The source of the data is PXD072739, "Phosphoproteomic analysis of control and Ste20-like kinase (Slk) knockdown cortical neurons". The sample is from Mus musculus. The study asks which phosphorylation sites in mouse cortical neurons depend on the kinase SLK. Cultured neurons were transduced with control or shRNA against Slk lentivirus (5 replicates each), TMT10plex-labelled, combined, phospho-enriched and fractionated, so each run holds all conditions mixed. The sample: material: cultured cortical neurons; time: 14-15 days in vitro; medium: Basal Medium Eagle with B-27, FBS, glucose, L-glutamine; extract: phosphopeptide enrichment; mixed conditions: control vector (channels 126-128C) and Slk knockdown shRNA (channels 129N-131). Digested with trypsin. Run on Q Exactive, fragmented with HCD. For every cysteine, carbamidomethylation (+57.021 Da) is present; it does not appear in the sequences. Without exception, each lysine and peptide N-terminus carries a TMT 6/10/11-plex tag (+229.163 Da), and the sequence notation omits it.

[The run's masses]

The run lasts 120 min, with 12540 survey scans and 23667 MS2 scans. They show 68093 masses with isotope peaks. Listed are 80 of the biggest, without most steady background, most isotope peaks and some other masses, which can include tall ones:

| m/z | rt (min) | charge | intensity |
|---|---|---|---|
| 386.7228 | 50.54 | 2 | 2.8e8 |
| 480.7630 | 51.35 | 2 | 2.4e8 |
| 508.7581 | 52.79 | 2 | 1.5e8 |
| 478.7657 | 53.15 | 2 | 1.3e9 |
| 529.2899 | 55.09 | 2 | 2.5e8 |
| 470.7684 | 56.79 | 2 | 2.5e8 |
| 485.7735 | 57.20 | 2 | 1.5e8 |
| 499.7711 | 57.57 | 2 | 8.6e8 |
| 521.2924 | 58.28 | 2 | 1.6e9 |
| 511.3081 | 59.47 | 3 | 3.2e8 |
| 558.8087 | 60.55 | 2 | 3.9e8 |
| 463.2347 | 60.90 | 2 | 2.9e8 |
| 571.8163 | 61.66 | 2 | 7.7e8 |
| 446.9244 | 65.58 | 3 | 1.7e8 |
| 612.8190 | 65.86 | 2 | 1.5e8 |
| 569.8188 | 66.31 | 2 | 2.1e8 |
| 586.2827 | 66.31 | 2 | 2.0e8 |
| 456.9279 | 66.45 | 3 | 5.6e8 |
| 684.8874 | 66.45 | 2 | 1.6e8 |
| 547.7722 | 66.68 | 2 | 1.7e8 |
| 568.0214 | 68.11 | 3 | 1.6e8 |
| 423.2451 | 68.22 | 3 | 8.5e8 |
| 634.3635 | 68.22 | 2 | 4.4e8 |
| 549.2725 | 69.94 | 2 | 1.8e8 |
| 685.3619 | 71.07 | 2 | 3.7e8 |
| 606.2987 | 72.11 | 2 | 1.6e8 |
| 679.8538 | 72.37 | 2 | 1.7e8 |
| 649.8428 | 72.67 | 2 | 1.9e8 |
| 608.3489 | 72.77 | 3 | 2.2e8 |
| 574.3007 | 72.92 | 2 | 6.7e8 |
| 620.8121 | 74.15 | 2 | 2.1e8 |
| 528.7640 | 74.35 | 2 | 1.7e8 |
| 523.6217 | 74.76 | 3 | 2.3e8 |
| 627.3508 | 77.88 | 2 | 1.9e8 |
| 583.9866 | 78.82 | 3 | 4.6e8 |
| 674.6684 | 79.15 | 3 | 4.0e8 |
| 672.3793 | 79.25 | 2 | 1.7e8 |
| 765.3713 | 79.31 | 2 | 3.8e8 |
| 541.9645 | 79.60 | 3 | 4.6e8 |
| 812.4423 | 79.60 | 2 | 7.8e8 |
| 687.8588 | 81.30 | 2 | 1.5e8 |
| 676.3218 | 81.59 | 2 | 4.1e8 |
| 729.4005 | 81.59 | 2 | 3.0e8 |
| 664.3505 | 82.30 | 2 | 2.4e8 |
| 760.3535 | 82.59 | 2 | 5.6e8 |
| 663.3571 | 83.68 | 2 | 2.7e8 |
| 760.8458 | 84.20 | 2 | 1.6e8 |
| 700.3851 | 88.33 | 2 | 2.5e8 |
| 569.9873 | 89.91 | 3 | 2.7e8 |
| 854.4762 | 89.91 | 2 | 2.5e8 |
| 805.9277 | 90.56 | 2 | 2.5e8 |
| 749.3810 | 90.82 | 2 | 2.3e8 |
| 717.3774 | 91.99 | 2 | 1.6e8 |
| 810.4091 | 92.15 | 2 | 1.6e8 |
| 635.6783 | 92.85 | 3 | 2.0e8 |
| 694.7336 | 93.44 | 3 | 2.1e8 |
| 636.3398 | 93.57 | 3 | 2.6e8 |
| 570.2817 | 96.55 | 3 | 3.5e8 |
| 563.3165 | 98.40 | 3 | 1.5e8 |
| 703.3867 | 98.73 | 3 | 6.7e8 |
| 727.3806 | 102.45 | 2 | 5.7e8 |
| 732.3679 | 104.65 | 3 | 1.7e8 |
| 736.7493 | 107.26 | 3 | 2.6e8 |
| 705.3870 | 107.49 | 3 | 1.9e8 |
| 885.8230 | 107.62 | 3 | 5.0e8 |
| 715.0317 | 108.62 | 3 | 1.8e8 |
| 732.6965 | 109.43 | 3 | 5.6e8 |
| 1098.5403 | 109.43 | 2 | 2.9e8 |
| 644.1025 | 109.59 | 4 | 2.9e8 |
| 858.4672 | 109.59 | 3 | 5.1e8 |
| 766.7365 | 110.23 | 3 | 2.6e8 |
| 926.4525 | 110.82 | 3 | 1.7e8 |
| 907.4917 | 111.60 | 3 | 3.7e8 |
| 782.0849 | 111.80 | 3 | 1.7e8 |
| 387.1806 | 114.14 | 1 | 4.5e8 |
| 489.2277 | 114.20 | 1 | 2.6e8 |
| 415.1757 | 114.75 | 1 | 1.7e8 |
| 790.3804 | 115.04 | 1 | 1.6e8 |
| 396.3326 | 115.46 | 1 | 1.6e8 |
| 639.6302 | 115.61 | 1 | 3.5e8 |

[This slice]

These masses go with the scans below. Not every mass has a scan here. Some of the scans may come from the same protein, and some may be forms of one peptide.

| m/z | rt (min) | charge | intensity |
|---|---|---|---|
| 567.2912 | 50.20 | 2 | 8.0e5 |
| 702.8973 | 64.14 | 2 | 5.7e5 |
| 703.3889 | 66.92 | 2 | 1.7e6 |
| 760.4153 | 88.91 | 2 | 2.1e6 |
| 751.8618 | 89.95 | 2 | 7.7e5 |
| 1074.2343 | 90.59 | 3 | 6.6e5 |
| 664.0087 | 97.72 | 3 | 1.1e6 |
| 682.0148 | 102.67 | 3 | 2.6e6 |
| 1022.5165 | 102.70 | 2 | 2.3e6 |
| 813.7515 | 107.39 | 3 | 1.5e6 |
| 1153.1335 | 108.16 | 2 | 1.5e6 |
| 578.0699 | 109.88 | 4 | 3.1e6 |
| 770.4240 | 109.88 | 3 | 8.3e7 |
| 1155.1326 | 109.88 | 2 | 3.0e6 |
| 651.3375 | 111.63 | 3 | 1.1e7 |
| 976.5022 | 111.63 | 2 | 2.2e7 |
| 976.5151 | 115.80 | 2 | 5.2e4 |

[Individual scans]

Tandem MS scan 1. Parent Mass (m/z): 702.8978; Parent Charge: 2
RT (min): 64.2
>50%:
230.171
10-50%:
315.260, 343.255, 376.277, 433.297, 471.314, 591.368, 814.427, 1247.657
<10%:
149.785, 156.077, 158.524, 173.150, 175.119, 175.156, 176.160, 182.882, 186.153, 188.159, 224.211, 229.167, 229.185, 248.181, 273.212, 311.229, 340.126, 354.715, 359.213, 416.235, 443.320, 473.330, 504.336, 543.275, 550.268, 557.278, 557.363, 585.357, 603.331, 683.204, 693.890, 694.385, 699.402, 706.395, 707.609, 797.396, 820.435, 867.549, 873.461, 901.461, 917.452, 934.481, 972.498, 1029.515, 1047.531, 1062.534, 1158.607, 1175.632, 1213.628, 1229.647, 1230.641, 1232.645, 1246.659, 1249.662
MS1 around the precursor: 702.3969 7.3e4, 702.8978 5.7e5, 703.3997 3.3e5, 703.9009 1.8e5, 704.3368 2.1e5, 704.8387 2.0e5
Possible identities: {"LQNNDSAGK": "very strong, 99%"}
Peak annotations: 376.277: y1, 433.297: y2, 504.336: y3, 591.368: y4, 706.395: y5, 820.435: y6, 934.481: y7, 1062.534: y8, 343.255: b1, 471.314: b2, 585.357: b3, 699.402: b4, 814.427: b5, 901.461: b6, 972.498: b7, 1029.515: b8, 917.452: y7-NH3, 797.396: b5-NH3, 315.260: a1, 443.320: a2, 557.363: a3, 873.461: a6, 693.890: p-H2O++, 694.385: p-NH3++, 230.171: whole tag

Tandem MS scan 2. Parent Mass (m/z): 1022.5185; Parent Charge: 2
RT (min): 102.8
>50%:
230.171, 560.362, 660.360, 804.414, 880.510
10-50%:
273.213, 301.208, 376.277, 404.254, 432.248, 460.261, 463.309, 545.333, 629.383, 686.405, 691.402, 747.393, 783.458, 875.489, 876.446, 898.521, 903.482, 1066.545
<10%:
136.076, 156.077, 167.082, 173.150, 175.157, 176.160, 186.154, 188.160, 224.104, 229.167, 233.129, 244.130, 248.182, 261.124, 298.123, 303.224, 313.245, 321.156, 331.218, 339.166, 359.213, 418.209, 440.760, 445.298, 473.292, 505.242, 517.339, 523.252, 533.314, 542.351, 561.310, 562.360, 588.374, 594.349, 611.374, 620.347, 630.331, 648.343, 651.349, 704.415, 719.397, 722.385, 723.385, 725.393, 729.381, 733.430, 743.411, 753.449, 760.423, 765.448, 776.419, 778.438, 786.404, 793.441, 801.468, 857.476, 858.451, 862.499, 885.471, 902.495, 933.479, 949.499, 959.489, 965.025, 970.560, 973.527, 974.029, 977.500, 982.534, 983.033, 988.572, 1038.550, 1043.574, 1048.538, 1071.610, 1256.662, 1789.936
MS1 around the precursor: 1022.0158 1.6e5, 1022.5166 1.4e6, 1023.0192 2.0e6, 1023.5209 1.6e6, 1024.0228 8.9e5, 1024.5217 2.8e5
Possible identities: {"AMLDSGVYPPGS(ph)PSK": "very strong, 99%"}
Peak annotations: 376.277: y1, 463.309: y2, 560.362: y3, 301.208: b1, 432.248: b2, 545.333: b3, 660.360: b4, 747.393: b5, 804.414: b6, 903.482: b7, 1066.545: b8, 445.298: y2-H2O, 542.351: y3-H2O, 629.383: y4-H3PO4, 686.405: y5-H3PO4, 783.458: y6-H3PO4, 880.510: y7-H3PO4, 440.760: y7-H3PO4++, 1043.574: y8-H3PO4, 729.381: b5-H2O, 786.404: b6-H2O, 885.471: b7-H2O, 1048.538: b8-H2O, 273.213: a1, 404.254: a2, 517.339: a3, 719.397: a5, 776.419: a6, 875.489: a7, 1038.550: a8, 973.527: p-H3PO4++, 233.129: int. YP-CO, 244.130: int. SGV, 261.124: int. YP, 136.076: Imm-Y, 230.171: whole tag

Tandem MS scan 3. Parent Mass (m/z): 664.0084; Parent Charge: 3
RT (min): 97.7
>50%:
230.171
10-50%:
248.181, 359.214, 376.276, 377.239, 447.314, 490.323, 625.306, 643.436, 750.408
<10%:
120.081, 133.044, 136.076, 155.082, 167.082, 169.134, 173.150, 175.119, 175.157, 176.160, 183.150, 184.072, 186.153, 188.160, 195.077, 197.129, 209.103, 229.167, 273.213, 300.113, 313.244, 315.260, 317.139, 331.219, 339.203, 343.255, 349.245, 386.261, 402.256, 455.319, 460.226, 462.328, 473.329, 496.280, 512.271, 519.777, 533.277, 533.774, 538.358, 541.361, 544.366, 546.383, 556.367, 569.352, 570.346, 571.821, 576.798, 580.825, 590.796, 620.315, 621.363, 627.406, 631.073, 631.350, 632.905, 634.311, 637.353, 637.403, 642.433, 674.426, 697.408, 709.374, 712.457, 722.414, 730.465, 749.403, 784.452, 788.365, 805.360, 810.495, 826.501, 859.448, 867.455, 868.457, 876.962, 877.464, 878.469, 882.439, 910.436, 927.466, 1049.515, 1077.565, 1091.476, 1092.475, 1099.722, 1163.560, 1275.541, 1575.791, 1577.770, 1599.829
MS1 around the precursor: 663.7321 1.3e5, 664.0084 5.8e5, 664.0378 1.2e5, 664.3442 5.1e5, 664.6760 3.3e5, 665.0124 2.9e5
Possible identities: {"FLMECRNS(ph)PVAK": "very strong, 99%"}
Peak annotations: 376.276: y1, 447.314: y2, 546.383: y3, 643.436: y4, 377.239: b1, 490.323: b2, 621.363: b3, 750.408: b4, 910.436: b5, 533.774: b6++, 590.796: b7++, 712.457: y5-H3PO4, 826.501: y6-H3PO4, 571.821: y8-H3PO4++, 1049.515: b6-NH3, 1163.560: b7-NH3, 625.306: b8-H3PO4++, 349.245: a1, 462.328: a2, 722.414: a4, 882.439: a5, 631.350: p-H3PO4+++, 120.081: Imm-F, 133.044: Imm-C(cam), 230.171: whole tag

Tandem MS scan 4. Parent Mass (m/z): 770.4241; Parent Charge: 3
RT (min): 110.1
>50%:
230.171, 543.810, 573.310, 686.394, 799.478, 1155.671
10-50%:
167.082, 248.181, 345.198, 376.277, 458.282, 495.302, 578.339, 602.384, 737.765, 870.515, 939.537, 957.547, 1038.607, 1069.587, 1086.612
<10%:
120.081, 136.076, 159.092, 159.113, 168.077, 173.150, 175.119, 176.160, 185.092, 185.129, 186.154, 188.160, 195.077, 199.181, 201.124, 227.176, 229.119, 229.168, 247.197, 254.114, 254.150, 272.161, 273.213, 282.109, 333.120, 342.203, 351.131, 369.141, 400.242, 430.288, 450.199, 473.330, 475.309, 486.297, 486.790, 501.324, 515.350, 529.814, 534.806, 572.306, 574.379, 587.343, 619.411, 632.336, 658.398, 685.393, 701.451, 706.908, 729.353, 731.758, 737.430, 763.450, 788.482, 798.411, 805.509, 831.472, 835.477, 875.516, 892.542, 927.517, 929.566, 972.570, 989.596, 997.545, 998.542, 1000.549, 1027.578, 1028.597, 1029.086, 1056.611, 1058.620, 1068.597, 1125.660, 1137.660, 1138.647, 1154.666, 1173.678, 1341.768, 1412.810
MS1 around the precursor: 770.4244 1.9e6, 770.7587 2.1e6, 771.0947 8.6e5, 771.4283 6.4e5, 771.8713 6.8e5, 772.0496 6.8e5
Possible identities: {"DLDLLASVPS(ph)PSSVSRK": "very strong, 99%"}
Peak annotations: 376.277: y1, 619.411: y3, 805.509: y5, 892.542: y6, 989.596: y7, 495.302: y7++, 345.198: b1, 458.282: b2, 573.310: b3, 686.394: b4, 799.478: b5, 870.515: b6, 957.547: b7, 1056.611: b8, 515.350: y2-NH3, 602.384: y3-NH3, 701.451: y4-NH3, 788.482: y5-NH3, 875.516: y6-NH3, 972.570: y7-NH3, 486.297: y7-H2O++, 486.790: y7-NH3++, 1058.620: y8-H3PO4, 529.814: y8-H3PO4++, 1155.671: y9-H3PO4, 578.339: y9-H3PO4++, 1341.768: y11-H3PO4, 1412.810: y12-H3PO4, 706.908: y12-H3PO4++, 763.450: y13-H3PO4++, 939.537: b7-H2O, 1038.607: b8-H2O, 430.288: a2, 658.398: a4, 737.765: p-H3PO4+++, 167.082: int. PS-H2O, 185.092: int. PS, 185.129: int. LA, 199.181: int. LL-CO, 201.124: int. LD-CO, 227.176: int. LL, 229.119: int. LD, 254.150: int. LAS-H2O, 272.161: int. LAS, 342.203: int. LDL, 230.171: whole tag

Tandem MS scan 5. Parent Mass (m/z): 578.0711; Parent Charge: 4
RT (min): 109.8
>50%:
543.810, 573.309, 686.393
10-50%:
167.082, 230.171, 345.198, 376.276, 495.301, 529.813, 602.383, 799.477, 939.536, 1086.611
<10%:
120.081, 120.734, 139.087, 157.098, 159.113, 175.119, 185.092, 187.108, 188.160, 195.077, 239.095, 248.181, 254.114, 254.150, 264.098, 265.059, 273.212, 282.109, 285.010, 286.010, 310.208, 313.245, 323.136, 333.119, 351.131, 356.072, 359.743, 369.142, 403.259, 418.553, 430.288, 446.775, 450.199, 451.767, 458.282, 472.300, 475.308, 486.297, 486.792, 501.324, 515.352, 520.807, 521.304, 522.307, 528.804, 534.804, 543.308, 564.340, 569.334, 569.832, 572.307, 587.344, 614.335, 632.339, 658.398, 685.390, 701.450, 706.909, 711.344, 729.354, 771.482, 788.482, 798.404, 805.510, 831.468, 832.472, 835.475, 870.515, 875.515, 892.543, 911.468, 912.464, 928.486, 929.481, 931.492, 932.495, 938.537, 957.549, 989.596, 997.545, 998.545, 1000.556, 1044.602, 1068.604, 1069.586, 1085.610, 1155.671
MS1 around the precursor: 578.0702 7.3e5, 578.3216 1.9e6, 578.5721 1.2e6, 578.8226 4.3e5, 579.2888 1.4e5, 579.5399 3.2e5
The same neutral mass as scan 4, in a different charge state and at about the same time. The peaks in common include scan 4's b5, b6, b7, y1, y5, y6, y7 and y7++.
Possible identities: {"DLDLLASVPS(ph)PSSVSRK": "strong, 90%", "DLDLLAS(ph)VPSPSSVSRK": "very weak, 5%"}
Peak annotations under the best match: 376.276: y1, 310.208: y3++, 359.743: y4++, 805.510: y5, 403.259: y5++, 892.543: y6, 446.775: y6++, 989.596: y7, 495.301: y7++, 418.553: y9+++, 345.198: b1, 458.282: b2, 573.309: b3, 686.393: b4, 799.477: b5, 870.515: b6, 957.549: b7, 515.352: y2-NH3, 602.383: y3-NH3, 701.450: y4-NH3, 788.482: y5-NH3, 875.515: y6-NH3, 486.297: y7-H2O++, 486.792: y7-NH3++, 529.813: y8-H3PO4++, 1155.671: y9-H3PO4, 706.909: y12-H3PO4++, 939.536: b7-H2O, 430.288: a2, 658.398: a4, 771.482: a5, 157.098: int. PS-CO, 159.113: int. SV-CO, 167.082: int. PS-H2O, 185.092: int. PS, 187.108: int. SV, 265.059: int. PS(ph), 230.171: whole tag

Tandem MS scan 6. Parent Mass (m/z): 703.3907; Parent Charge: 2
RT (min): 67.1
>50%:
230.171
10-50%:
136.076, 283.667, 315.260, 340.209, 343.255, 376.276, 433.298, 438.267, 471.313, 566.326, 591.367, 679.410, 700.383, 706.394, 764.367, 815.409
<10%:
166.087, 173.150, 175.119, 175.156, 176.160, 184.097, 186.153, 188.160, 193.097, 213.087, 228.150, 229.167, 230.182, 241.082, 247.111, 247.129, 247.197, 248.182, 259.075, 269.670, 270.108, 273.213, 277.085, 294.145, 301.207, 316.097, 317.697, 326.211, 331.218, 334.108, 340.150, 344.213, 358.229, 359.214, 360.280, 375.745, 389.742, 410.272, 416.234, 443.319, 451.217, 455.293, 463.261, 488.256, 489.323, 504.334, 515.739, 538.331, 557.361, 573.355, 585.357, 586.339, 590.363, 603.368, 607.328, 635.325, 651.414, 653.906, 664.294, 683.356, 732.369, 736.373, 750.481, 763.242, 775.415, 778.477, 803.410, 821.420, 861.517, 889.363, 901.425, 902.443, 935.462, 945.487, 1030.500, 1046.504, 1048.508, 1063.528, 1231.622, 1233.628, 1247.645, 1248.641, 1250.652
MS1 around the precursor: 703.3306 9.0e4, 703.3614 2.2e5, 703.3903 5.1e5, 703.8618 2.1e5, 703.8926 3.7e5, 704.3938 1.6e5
Relative to scan 1, the neutral mass is about 0.99 Da heavier. Recurring here: scan 1's b1, b2, b3, y1, y2, y3, y4 and y5. Moved by the same mass: scan 1's b4 to 700.383, b5 to 815.409, b6 to 902.443, b8 to 1030.500, y6 to 821.420.
Possible identities: {"LQNN(deam)DSAGK": "very strong, 98%"}
Peak annotations: 376.276: y1, 433.298: y2, 504.334: y3, 591.367: y4, 706.394: y5, 821.420: y6, 935.462: y7, 1063.528: y8, 343.255: b1, 471.313: b2, 585.357: b3, 700.383: b4, 815.409: b5, 902.443: b6, 1030.500: b8, 573.355: y4-H2O, 803.410: y6-H2O, 1046.504: y8-NH3, 683.356: b4-NH3, 315.260: a1, 443.319: a2, 557.361: a3, 230.171: whole tag

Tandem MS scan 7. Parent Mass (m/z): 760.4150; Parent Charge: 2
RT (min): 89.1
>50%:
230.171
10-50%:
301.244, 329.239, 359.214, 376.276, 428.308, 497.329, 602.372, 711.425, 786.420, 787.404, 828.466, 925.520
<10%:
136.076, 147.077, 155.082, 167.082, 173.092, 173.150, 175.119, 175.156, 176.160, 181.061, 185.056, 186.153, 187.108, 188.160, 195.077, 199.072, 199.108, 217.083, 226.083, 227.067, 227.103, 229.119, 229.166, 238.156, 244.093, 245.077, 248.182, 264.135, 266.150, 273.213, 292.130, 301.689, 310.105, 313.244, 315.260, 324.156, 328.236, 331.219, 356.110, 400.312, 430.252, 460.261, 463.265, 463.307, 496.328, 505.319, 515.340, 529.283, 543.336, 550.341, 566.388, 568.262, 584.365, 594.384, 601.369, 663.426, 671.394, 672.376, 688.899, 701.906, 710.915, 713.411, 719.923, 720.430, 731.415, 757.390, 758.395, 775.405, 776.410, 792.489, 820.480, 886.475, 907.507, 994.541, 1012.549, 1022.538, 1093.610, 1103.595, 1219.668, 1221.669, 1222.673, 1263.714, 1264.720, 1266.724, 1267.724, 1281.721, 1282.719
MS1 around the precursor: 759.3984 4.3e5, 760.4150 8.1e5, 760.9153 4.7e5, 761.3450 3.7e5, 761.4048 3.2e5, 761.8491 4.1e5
Possible identities: {"VVS(ph)PPEPEK": "very strong, 99%"}
Peak annotations: 376.276: y1, 505.319: y2, 602.372: y3, 731.415: y4, 828.466: y5, 925.520: y6, 463.265: y6++, 329.239: b1, 428.308: b2, 584.365: y3-H2O, 713.411: y4-H2O, 907.507: y6-H2O, 994.541: y7-H3PO4, 1093.610: y8-H3PO4, 497.329: b3-H3PO4, 594.384: b4-H3PO4, 820.480: b6-H3PO4, 301.244: a1, 400.312: a2, 711.425: p-H3PO4++, 324.156: int. PPE, 230.171: whole tag

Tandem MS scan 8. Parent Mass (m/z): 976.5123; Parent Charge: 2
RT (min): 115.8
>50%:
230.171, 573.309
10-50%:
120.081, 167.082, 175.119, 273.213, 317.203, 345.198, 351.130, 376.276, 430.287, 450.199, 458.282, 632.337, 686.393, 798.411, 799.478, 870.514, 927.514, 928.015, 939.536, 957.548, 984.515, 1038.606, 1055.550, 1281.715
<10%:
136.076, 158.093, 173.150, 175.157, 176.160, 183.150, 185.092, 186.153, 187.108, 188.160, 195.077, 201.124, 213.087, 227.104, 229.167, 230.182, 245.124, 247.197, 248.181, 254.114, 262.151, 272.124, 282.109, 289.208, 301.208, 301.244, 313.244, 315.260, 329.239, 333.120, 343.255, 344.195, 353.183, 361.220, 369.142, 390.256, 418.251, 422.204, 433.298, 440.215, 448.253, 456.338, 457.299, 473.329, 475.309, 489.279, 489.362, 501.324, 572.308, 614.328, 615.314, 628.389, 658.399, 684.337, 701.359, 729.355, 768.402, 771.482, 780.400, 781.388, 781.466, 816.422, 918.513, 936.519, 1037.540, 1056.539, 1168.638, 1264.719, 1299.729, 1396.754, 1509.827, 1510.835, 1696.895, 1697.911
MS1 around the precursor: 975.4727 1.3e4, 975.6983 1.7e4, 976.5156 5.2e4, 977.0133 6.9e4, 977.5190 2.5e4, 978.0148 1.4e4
Against scan 4, the neutral mass is about 357.24 Da lighter. Shared peaks include that scan's b1, b2, b3, b4, b5, b6 and b7.
Possible identities: {"DLDLLASVPS(ph)PSSVSR": "strong, 90%"}
Peak annotations: 175.119: y1, 262.151: y2, 361.220: y3, 448.253: y4, 632.337: y6, 345.198: b1, 458.282: b2, 573.309: b3, 686.393: b4, 799.478: b5, 870.514: b6, 957.548: b7, 158.093: y1-NH3, 245.124: y2-NH3, 344.195: y3-NH3, 614.328: y6-H2O, 615.314: y6-NH3, 701.359: y7-H3PO4, 798.411: y8-H3PO4, 984.515: y10-H3PO4, 1055.550: y11-H3PO4, 1168.638: y12-H3PO4, 1281.715: y13-H3PO4, 1396.754: y14-H3PO4, 1509.827: y15-H3PO4, 781.466: b5-H2O, 939.536: b7-H2O, 1038.606: b8-H2O, 317.203: a1, 430.287: a2, 658.399: a4, 771.482: a5, 927.514: p-H3PO4++, 167.082: int. PS-H2O, 185.092: int. PS, 187.108: int. SV, 254.114: int. PSS-H2O, 272.124: int. PSS, 230.171: whole tag, 928.015: p-H3PO4++ isotope, 1510.835: y15-H3PO4 isotope

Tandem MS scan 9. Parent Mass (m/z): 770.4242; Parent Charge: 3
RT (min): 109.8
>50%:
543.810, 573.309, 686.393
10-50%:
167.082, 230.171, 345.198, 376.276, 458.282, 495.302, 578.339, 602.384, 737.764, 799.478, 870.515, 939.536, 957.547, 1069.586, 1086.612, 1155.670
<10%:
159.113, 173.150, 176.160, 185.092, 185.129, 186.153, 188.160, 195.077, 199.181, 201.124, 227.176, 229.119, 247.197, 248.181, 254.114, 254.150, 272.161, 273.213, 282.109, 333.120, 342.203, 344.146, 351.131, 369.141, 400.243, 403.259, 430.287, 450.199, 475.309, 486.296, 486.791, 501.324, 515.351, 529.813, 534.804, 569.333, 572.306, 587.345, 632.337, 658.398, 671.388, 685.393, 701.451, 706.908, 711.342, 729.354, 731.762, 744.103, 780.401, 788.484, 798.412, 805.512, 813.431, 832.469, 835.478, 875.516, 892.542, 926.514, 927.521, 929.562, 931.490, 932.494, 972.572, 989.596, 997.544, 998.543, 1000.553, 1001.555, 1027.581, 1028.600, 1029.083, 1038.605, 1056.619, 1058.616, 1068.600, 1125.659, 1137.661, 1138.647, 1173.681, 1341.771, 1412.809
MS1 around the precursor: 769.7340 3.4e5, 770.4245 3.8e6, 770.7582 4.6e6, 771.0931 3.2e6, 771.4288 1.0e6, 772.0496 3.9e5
Same precursor as scan 4 and at about the same time. The peaks in common include that scan's b6, b7, b8, y1, y5, y6, y7 and y7++.
Possible identities: {"DLDLLASVPS(ph)PSSVSRK": "very strong, 99%"}
Peak annotations: 376.276: y1, 805.512: y5, 403.259: y5++, 892.542: y6, 989.596: y7, 495.302: y7++, 345.198: b1, 458.282: b2, 573.309: b3, 686.393: b4, 799.478: b5, 870.515: b6, 957.547: b7, 1056.619: b8, 515.351: y2-NH3, 602.384: y3-NH3, 701.451: y4-NH3, 788.484: y5-NH3, 875.516: y6-NH3, 972.572: y7-NH3, 486.296: y7-H2O++, 486.791: y7-NH3++, 1058.616: y8-H3PO4, 529.813: y8-H3PO4++, 1155.670: y9-H3PO4, 578.339: y9-H3PO4++, 1341.771: y11-H3PO4, 671.388: y11-H3PO4++, 1412.809: y12-H3PO4, 706.908: y12-H3PO4++, 939.536: b7-H2O, 1038.605: b8-H2O, 430.287: a2, 658.398: a4, 737.764: p-H3PO4+++, 167.082: int. PS-H2O, 185.092: int. PS, 185.129: int. LA, 199.181: int. LL-CO, 201.124: int. LD-CO, 227.176: int. LL, 229.119: int. LD, 254.150: int. LAS-H2O, 272.161: int. LAS, 342.203: int. LDL, 230.171: whole tag

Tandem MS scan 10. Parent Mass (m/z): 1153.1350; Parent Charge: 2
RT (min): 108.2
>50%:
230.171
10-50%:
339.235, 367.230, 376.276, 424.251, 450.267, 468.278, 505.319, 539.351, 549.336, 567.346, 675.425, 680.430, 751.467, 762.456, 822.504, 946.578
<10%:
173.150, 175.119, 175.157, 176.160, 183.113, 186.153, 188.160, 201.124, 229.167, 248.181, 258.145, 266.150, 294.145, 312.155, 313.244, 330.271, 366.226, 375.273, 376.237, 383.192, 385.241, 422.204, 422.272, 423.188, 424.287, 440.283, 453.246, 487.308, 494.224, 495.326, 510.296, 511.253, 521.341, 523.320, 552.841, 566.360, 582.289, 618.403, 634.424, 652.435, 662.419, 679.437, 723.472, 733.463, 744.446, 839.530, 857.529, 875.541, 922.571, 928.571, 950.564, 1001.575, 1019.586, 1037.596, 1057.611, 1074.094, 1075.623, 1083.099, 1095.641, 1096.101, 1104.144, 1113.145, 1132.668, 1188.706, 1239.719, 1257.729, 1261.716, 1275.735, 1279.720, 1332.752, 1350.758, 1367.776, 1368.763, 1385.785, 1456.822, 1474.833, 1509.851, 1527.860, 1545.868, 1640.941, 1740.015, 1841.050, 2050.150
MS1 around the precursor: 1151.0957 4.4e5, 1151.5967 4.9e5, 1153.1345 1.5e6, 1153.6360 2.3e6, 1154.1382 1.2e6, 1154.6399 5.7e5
Possible identities: none found

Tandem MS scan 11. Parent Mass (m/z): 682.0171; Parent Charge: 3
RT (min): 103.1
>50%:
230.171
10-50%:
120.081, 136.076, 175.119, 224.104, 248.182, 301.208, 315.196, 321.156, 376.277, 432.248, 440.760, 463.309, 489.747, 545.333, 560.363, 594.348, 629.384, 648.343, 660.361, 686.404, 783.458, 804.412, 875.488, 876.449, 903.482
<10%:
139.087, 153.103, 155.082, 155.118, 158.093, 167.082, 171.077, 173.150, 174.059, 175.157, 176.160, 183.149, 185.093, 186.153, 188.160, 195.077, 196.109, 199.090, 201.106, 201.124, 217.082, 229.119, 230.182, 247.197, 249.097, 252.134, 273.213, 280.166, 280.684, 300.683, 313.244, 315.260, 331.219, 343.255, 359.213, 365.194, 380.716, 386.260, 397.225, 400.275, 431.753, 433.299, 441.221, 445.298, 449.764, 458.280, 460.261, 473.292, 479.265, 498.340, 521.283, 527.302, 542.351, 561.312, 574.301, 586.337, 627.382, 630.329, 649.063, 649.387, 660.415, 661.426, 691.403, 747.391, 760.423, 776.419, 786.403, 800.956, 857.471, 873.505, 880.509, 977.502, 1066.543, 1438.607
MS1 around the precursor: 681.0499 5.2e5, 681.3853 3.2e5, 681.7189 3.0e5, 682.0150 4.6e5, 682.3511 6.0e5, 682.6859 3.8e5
The same neutral mass as scan 2, at another charge and at about the same time. Recurring here: scan 2's b4, b5, b6, b7, b8, y1, y2 and y3.
Possible identities: {"AMLDSGVYPPGS(ph)PSK": "very strong, 99%"}
Peak annotations: 376.277: y1, 463.309: y2, 560.363: y3, 280.684: y3++, 441.221: y6++, 489.747: y7++, 301.208: b1, 432.248: b2, 545.333: b3, 660.361: b4, 747.391: b5, 804.412: b6, 903.482: b7, 1066.543: b8, 445.298: y2-H2O, 542.351: y3-H2O, 629.384: y4-H3PO4, 315.196: y4-H3PO4++, 686.404: y5-H3PO4, 783.458: y6-H3PO4, 880.509: y7-H3PO4, 440.760: y7-H3PO4++, 786.403: b6-H2O, 273.213: a1, 776.419: a6, 875.488: a7, 155.082: int. PG, 167.082: int. PS-H2O, 185.093: int. PS, 201.124: int. LD-CO, 229.119: int. LD, 252.134: int. PPG, 136.076: Imm-Y, 230.171: whole tag

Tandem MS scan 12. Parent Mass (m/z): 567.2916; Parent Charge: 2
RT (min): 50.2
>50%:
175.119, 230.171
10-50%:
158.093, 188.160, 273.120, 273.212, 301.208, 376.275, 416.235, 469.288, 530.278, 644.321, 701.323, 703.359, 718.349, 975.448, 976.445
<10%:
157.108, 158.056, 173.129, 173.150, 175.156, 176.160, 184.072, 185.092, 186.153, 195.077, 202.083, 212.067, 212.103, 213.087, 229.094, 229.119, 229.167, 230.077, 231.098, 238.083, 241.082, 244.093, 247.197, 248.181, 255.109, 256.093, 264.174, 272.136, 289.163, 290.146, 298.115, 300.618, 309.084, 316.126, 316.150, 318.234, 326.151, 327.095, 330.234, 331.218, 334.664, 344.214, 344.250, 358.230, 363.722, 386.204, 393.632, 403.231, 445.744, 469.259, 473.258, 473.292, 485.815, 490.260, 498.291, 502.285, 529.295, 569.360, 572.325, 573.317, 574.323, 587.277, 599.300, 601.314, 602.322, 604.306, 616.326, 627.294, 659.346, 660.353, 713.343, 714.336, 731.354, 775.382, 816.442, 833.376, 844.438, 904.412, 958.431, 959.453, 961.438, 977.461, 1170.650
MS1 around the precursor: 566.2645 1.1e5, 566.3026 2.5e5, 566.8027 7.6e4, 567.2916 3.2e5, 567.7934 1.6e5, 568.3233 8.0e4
Possible identities: {"ADNNSLDR": "very strong, 99%"}
Peak annotations: 175.119: y1, 290.146: y2, 403.231: y3, 490.260: y4, 604.306: y5, 718.349: y6, 833.376: y7, 301.208: b1, 416.235: b2, 530.278: b3, 644.321: b4, 731.354: b5, 844.438: b6, 157.108: y1-H2O, 158.093: y1-NH3, 272.136: y2-H2O, 273.120: y2-NH3, 386.204: y3-NH3, 587.277: y5-NH3, 701.323: y6-NH3, 627.294: b4-NH3, 713.343: b5-H2O, 273.212: a1, 502.285: a3, 616.326: a4, 703.359: a5, 816.442: a6, 184.072: int. NS-H2O, 202.083: int. NS, 229.094: int. NN, 229.119: int. LD, 230.077: int. DN, 298.115: int. NNS-H2O, 316.126: int. NNS, 316.150: int. SLD, 230.171: whole tag

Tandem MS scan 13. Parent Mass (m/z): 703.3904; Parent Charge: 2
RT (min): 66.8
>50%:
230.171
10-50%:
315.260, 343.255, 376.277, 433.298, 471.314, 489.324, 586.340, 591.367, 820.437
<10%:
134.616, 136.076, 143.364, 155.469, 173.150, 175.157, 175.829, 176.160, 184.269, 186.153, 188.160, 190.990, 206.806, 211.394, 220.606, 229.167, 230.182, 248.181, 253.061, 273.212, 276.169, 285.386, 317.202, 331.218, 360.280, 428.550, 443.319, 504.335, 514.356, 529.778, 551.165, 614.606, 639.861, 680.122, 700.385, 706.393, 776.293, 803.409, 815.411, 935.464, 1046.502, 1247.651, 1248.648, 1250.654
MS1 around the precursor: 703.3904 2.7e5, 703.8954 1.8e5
Same precursor as scan 6 and at about the same time. A modification may sit on another residue here, which would move the fragments between the two sites. Recurring here: scan 6's b4, b5, y1, y2, y3, y4, y5 and y7.
Possible identities: {"LQN(deam)NDSAGK": "very strong, 99%"}
Peak annotations: 376.277: y1, 433.298: y2, 504.335: y3, 591.367: y4, 706.393: y5, 820.437: y6, 935.464: y7, 343.255: b1, 471.314: b2, 586.340: b3, 700.385: b4, 815.411: b5, 803.409: y6-NH3, 1046.502: y8-NH3, 315.260: a1, 443.319: a2, 230.171: whole tag

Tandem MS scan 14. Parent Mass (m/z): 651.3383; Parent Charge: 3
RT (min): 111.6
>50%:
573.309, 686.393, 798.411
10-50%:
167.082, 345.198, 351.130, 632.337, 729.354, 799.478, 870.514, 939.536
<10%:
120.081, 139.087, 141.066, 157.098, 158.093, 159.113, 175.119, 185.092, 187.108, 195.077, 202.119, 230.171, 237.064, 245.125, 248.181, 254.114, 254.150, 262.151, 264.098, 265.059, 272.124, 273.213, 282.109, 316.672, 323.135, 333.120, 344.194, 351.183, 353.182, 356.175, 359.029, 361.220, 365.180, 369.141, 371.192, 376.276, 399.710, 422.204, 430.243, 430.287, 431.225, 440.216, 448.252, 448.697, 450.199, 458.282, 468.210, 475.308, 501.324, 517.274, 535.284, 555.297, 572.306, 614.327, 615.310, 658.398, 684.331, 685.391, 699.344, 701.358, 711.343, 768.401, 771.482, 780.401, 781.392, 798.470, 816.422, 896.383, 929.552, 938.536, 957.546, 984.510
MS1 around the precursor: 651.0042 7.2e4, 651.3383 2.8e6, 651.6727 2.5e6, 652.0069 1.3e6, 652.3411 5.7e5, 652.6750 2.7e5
Same neutral mass as scan 8, in a different charge state, but 4 min earlier. Recurring here: that scan's b5, b6, b7, y1, y2, y3, y4 and y6.
Possible identities: {"DLDLLASVPS(ph)PSSVSR": "very strong, 99%"}
Peak annotations: 175.119: y1, 262.151: y2, 361.220: y3, 448.252: y4, 535.284: y5, 632.337: y6, 316.672: y6++, 896.383: y8, 448.697: y8++, 345.198: b1, 458.282: b2, 573.309: b3, 686.393: b4, 799.478: b5, 870.514: b6, 957.546: b7, 158.093: y1-NH3, 245.125: y2-NH3, 344.194: y3-NH3, 430.243: y4-H2O, 431.225: y4-NH3, 517.274: y5-H2O, 614.327: y6-H2O, 615.310: y6-NH3, 701.358: y7-H3PO4, 351.183: y7-H3PO4++, 798.411: y8-H3PO4, 399.710: y8-H3PO4++, 984.510: y10-H3PO4, 555.297: b3-H2O, 939.536: b7-H2O, 430.287: a2, 658.398: a4, 771.482: a5, 929.552: a7, 157.098: int. PS-CO, 159.113: int. SV-CO, 167.082: int. PS-H2O, 185.092: int. PS, 187.108: int. SV, 237.064: int. PS(ph)-CO, 254.114: int. PSS-H2O, 265.059: int. PS(ph), 272.124: int. PSS, 371.192: int. PSSV, 230.171: whole tag

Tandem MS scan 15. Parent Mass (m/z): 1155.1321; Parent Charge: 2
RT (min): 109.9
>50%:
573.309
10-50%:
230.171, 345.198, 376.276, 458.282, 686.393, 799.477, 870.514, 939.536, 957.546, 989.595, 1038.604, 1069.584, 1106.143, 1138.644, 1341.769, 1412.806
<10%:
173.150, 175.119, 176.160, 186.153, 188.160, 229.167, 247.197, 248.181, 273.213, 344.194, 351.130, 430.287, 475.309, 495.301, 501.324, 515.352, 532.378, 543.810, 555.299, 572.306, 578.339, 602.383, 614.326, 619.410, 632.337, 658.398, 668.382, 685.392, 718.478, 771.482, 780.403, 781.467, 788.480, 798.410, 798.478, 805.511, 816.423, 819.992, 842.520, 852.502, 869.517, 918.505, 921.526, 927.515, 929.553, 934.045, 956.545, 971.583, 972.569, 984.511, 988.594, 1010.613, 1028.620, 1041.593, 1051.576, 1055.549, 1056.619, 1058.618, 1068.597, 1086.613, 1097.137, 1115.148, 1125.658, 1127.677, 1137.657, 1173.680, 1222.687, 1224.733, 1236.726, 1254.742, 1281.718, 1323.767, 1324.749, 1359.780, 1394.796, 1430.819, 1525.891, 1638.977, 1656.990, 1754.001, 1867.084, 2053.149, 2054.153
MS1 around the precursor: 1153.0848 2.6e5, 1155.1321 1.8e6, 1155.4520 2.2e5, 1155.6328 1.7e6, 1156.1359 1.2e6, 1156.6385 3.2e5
Same neutral mass as scan 4, in a different charge state and at about the same time. Recurring here: that scan's b5, b6, b7, b8, y1, y3, y5 and y7.
Possible identities: {"DLDLLASVPS(ph)PSSVSRK": "very strong, 99%"}
Peak annotations: 376.276: y1, 532.378: y2, 619.410: y3, 718.478: y4, 805.511: y5, 989.595: y7, 345.198: b1, 458.282: b2, 573.309: b3, 686.393: b4, 799.477: b5, 870.514: b6, 957.546: b7, 1056.619: b8, 515.352: y2-NH3, 602.383: y3-NH3, 788.480: y5-NH3, 971.583: y7-H2O, 972.569: y7-NH3, 1058.618: y8-H3PO4, 578.339: y9-H3PO4++, 1254.742: y10-H3PO4, 1341.769: y11-H3PO4, 1412.806: y12-H3PO4, 1525.891: y13-H3PO4, 1638.977: y14-H3PO4, 819.992: y14-H3PO4++, 1754.001: y15-H3PO4, 1867.084: y16-H3PO4, 934.045: y16-H3PO4++, 555.299: b3-H2O, 668.382: b4-H2O, 781.467: b5-H2O, 852.502: b6-H2O, 939.536: b7-H2O, 1038.604: b8-H2O, 1222.687: b10-H3PO4, 918.505: b16-H3PO4++, 430.287: a2, 658.398: a4, 771.482: a5, 842.520: a6, 929.553: a7, 1028.620: a8, 1106.143: p-H3PO4++, 614.326: int. PSSVSR, 230.171: whole tag

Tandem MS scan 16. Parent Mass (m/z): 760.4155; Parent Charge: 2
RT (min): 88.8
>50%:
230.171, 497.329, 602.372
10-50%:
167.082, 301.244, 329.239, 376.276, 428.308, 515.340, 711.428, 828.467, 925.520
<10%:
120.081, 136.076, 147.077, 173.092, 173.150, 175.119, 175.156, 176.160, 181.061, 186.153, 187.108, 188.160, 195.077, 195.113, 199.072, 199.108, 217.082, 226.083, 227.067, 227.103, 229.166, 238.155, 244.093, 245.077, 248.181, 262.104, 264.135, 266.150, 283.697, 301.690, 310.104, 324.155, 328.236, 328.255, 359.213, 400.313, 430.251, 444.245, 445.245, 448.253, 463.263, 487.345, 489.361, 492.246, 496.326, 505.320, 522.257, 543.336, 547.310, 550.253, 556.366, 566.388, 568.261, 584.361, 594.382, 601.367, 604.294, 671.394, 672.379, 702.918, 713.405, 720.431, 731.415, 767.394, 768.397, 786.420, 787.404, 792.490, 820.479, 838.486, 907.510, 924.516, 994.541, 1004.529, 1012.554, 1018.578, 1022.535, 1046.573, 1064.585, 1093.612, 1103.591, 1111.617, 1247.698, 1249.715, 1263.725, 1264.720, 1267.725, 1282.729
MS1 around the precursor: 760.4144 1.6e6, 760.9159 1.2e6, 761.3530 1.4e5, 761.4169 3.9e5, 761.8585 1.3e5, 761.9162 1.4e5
Same precursor as scan 7 and at about the same time. Recurring here: scan 7's b2, y1, y2, y3, y4, y5, y6 and y6++.
Possible identities: {"VVS(ph)PPEPEK": "very strong, 99%"}
Peak annotations: 376.276: y1, 505.320: y2, 602.372: y3, 731.415: y4, 828.467: y5, 925.520: y6, 463.263: y6++, 329.239: b1, 428.308: b2, 584.361: y3-H2O, 713.405: y4-H2O, 907.510: y6-H2O, 994.541: y7-H3PO4, 1093.612: y8-H3PO4, 547.310: y8-H3PO4++, 497.329: b3-H3PO4, 594.382: b4-H3PO4, 820.479: b6-H3PO4, 1046.573: b8-H3PO4, 301.244: a1, 400.313: a2, 711.428: p-H3PO4++, 195.113: int. PP, 199.108: int. PE-CO, 227.103: int. PE, 324.155: int. PPE, 550.253: int. PPEPE, 230.171: whole tag

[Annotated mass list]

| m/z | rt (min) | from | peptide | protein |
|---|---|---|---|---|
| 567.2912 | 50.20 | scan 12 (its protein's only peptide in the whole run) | ADNNSLDR | Tmem168 (rests on one peptide) |
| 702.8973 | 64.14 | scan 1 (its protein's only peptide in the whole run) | LQNNDSAGK | Srsf4 (rests on one peptide) |
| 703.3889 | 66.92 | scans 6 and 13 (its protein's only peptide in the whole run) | LQN(deam)NDSAGK | Srsf4 (rests on one peptide) |
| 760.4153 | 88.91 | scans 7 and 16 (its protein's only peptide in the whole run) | VVS(ph)PPEPEK | Ccar2 (rests on one peptide) |
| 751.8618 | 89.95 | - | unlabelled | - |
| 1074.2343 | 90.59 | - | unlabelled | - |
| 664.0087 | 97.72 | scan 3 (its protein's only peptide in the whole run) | FLMECRNS(ph)PVAK | Eif4ebp1 (rests on one peptide) |
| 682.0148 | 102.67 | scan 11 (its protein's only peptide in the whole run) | AMLDSGVYPPGS(ph)PSK | Snapin (rests on one peptide) |
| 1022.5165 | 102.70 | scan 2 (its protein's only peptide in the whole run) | AMLDSGVYPPGS(ph)PSK | Snapin (rests on one peptide) |
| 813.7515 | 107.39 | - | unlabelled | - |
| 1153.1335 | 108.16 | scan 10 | unlabelled | - |
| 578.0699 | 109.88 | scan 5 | DLDLLASVPS(ph)PSSVSRK (site uncertain) | Smap2 |
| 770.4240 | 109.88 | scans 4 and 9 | DLDLLASVPS(ph)PSSVSRK | Smap2 |
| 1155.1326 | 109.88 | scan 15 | DLDLLASVPS(ph)PSSVSRK | Smap2 |
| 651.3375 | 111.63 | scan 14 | DLDLLASVPS(ph)PSSVSR | Smap2 |
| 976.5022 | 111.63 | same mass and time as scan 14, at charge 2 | DLDLLASVPS(ph)PSSVSR | Smap2 |
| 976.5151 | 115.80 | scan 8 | DLDLLASVPS(ph)PSSVSR | Smap2 |

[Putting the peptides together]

- Scans 4, 5, 8, 9, 14 and 15: 2 peptides of Stromal membrane-associated protein 2 (Smap2, Q7TN29). These scans cover residues 210-226 of its 428 residues.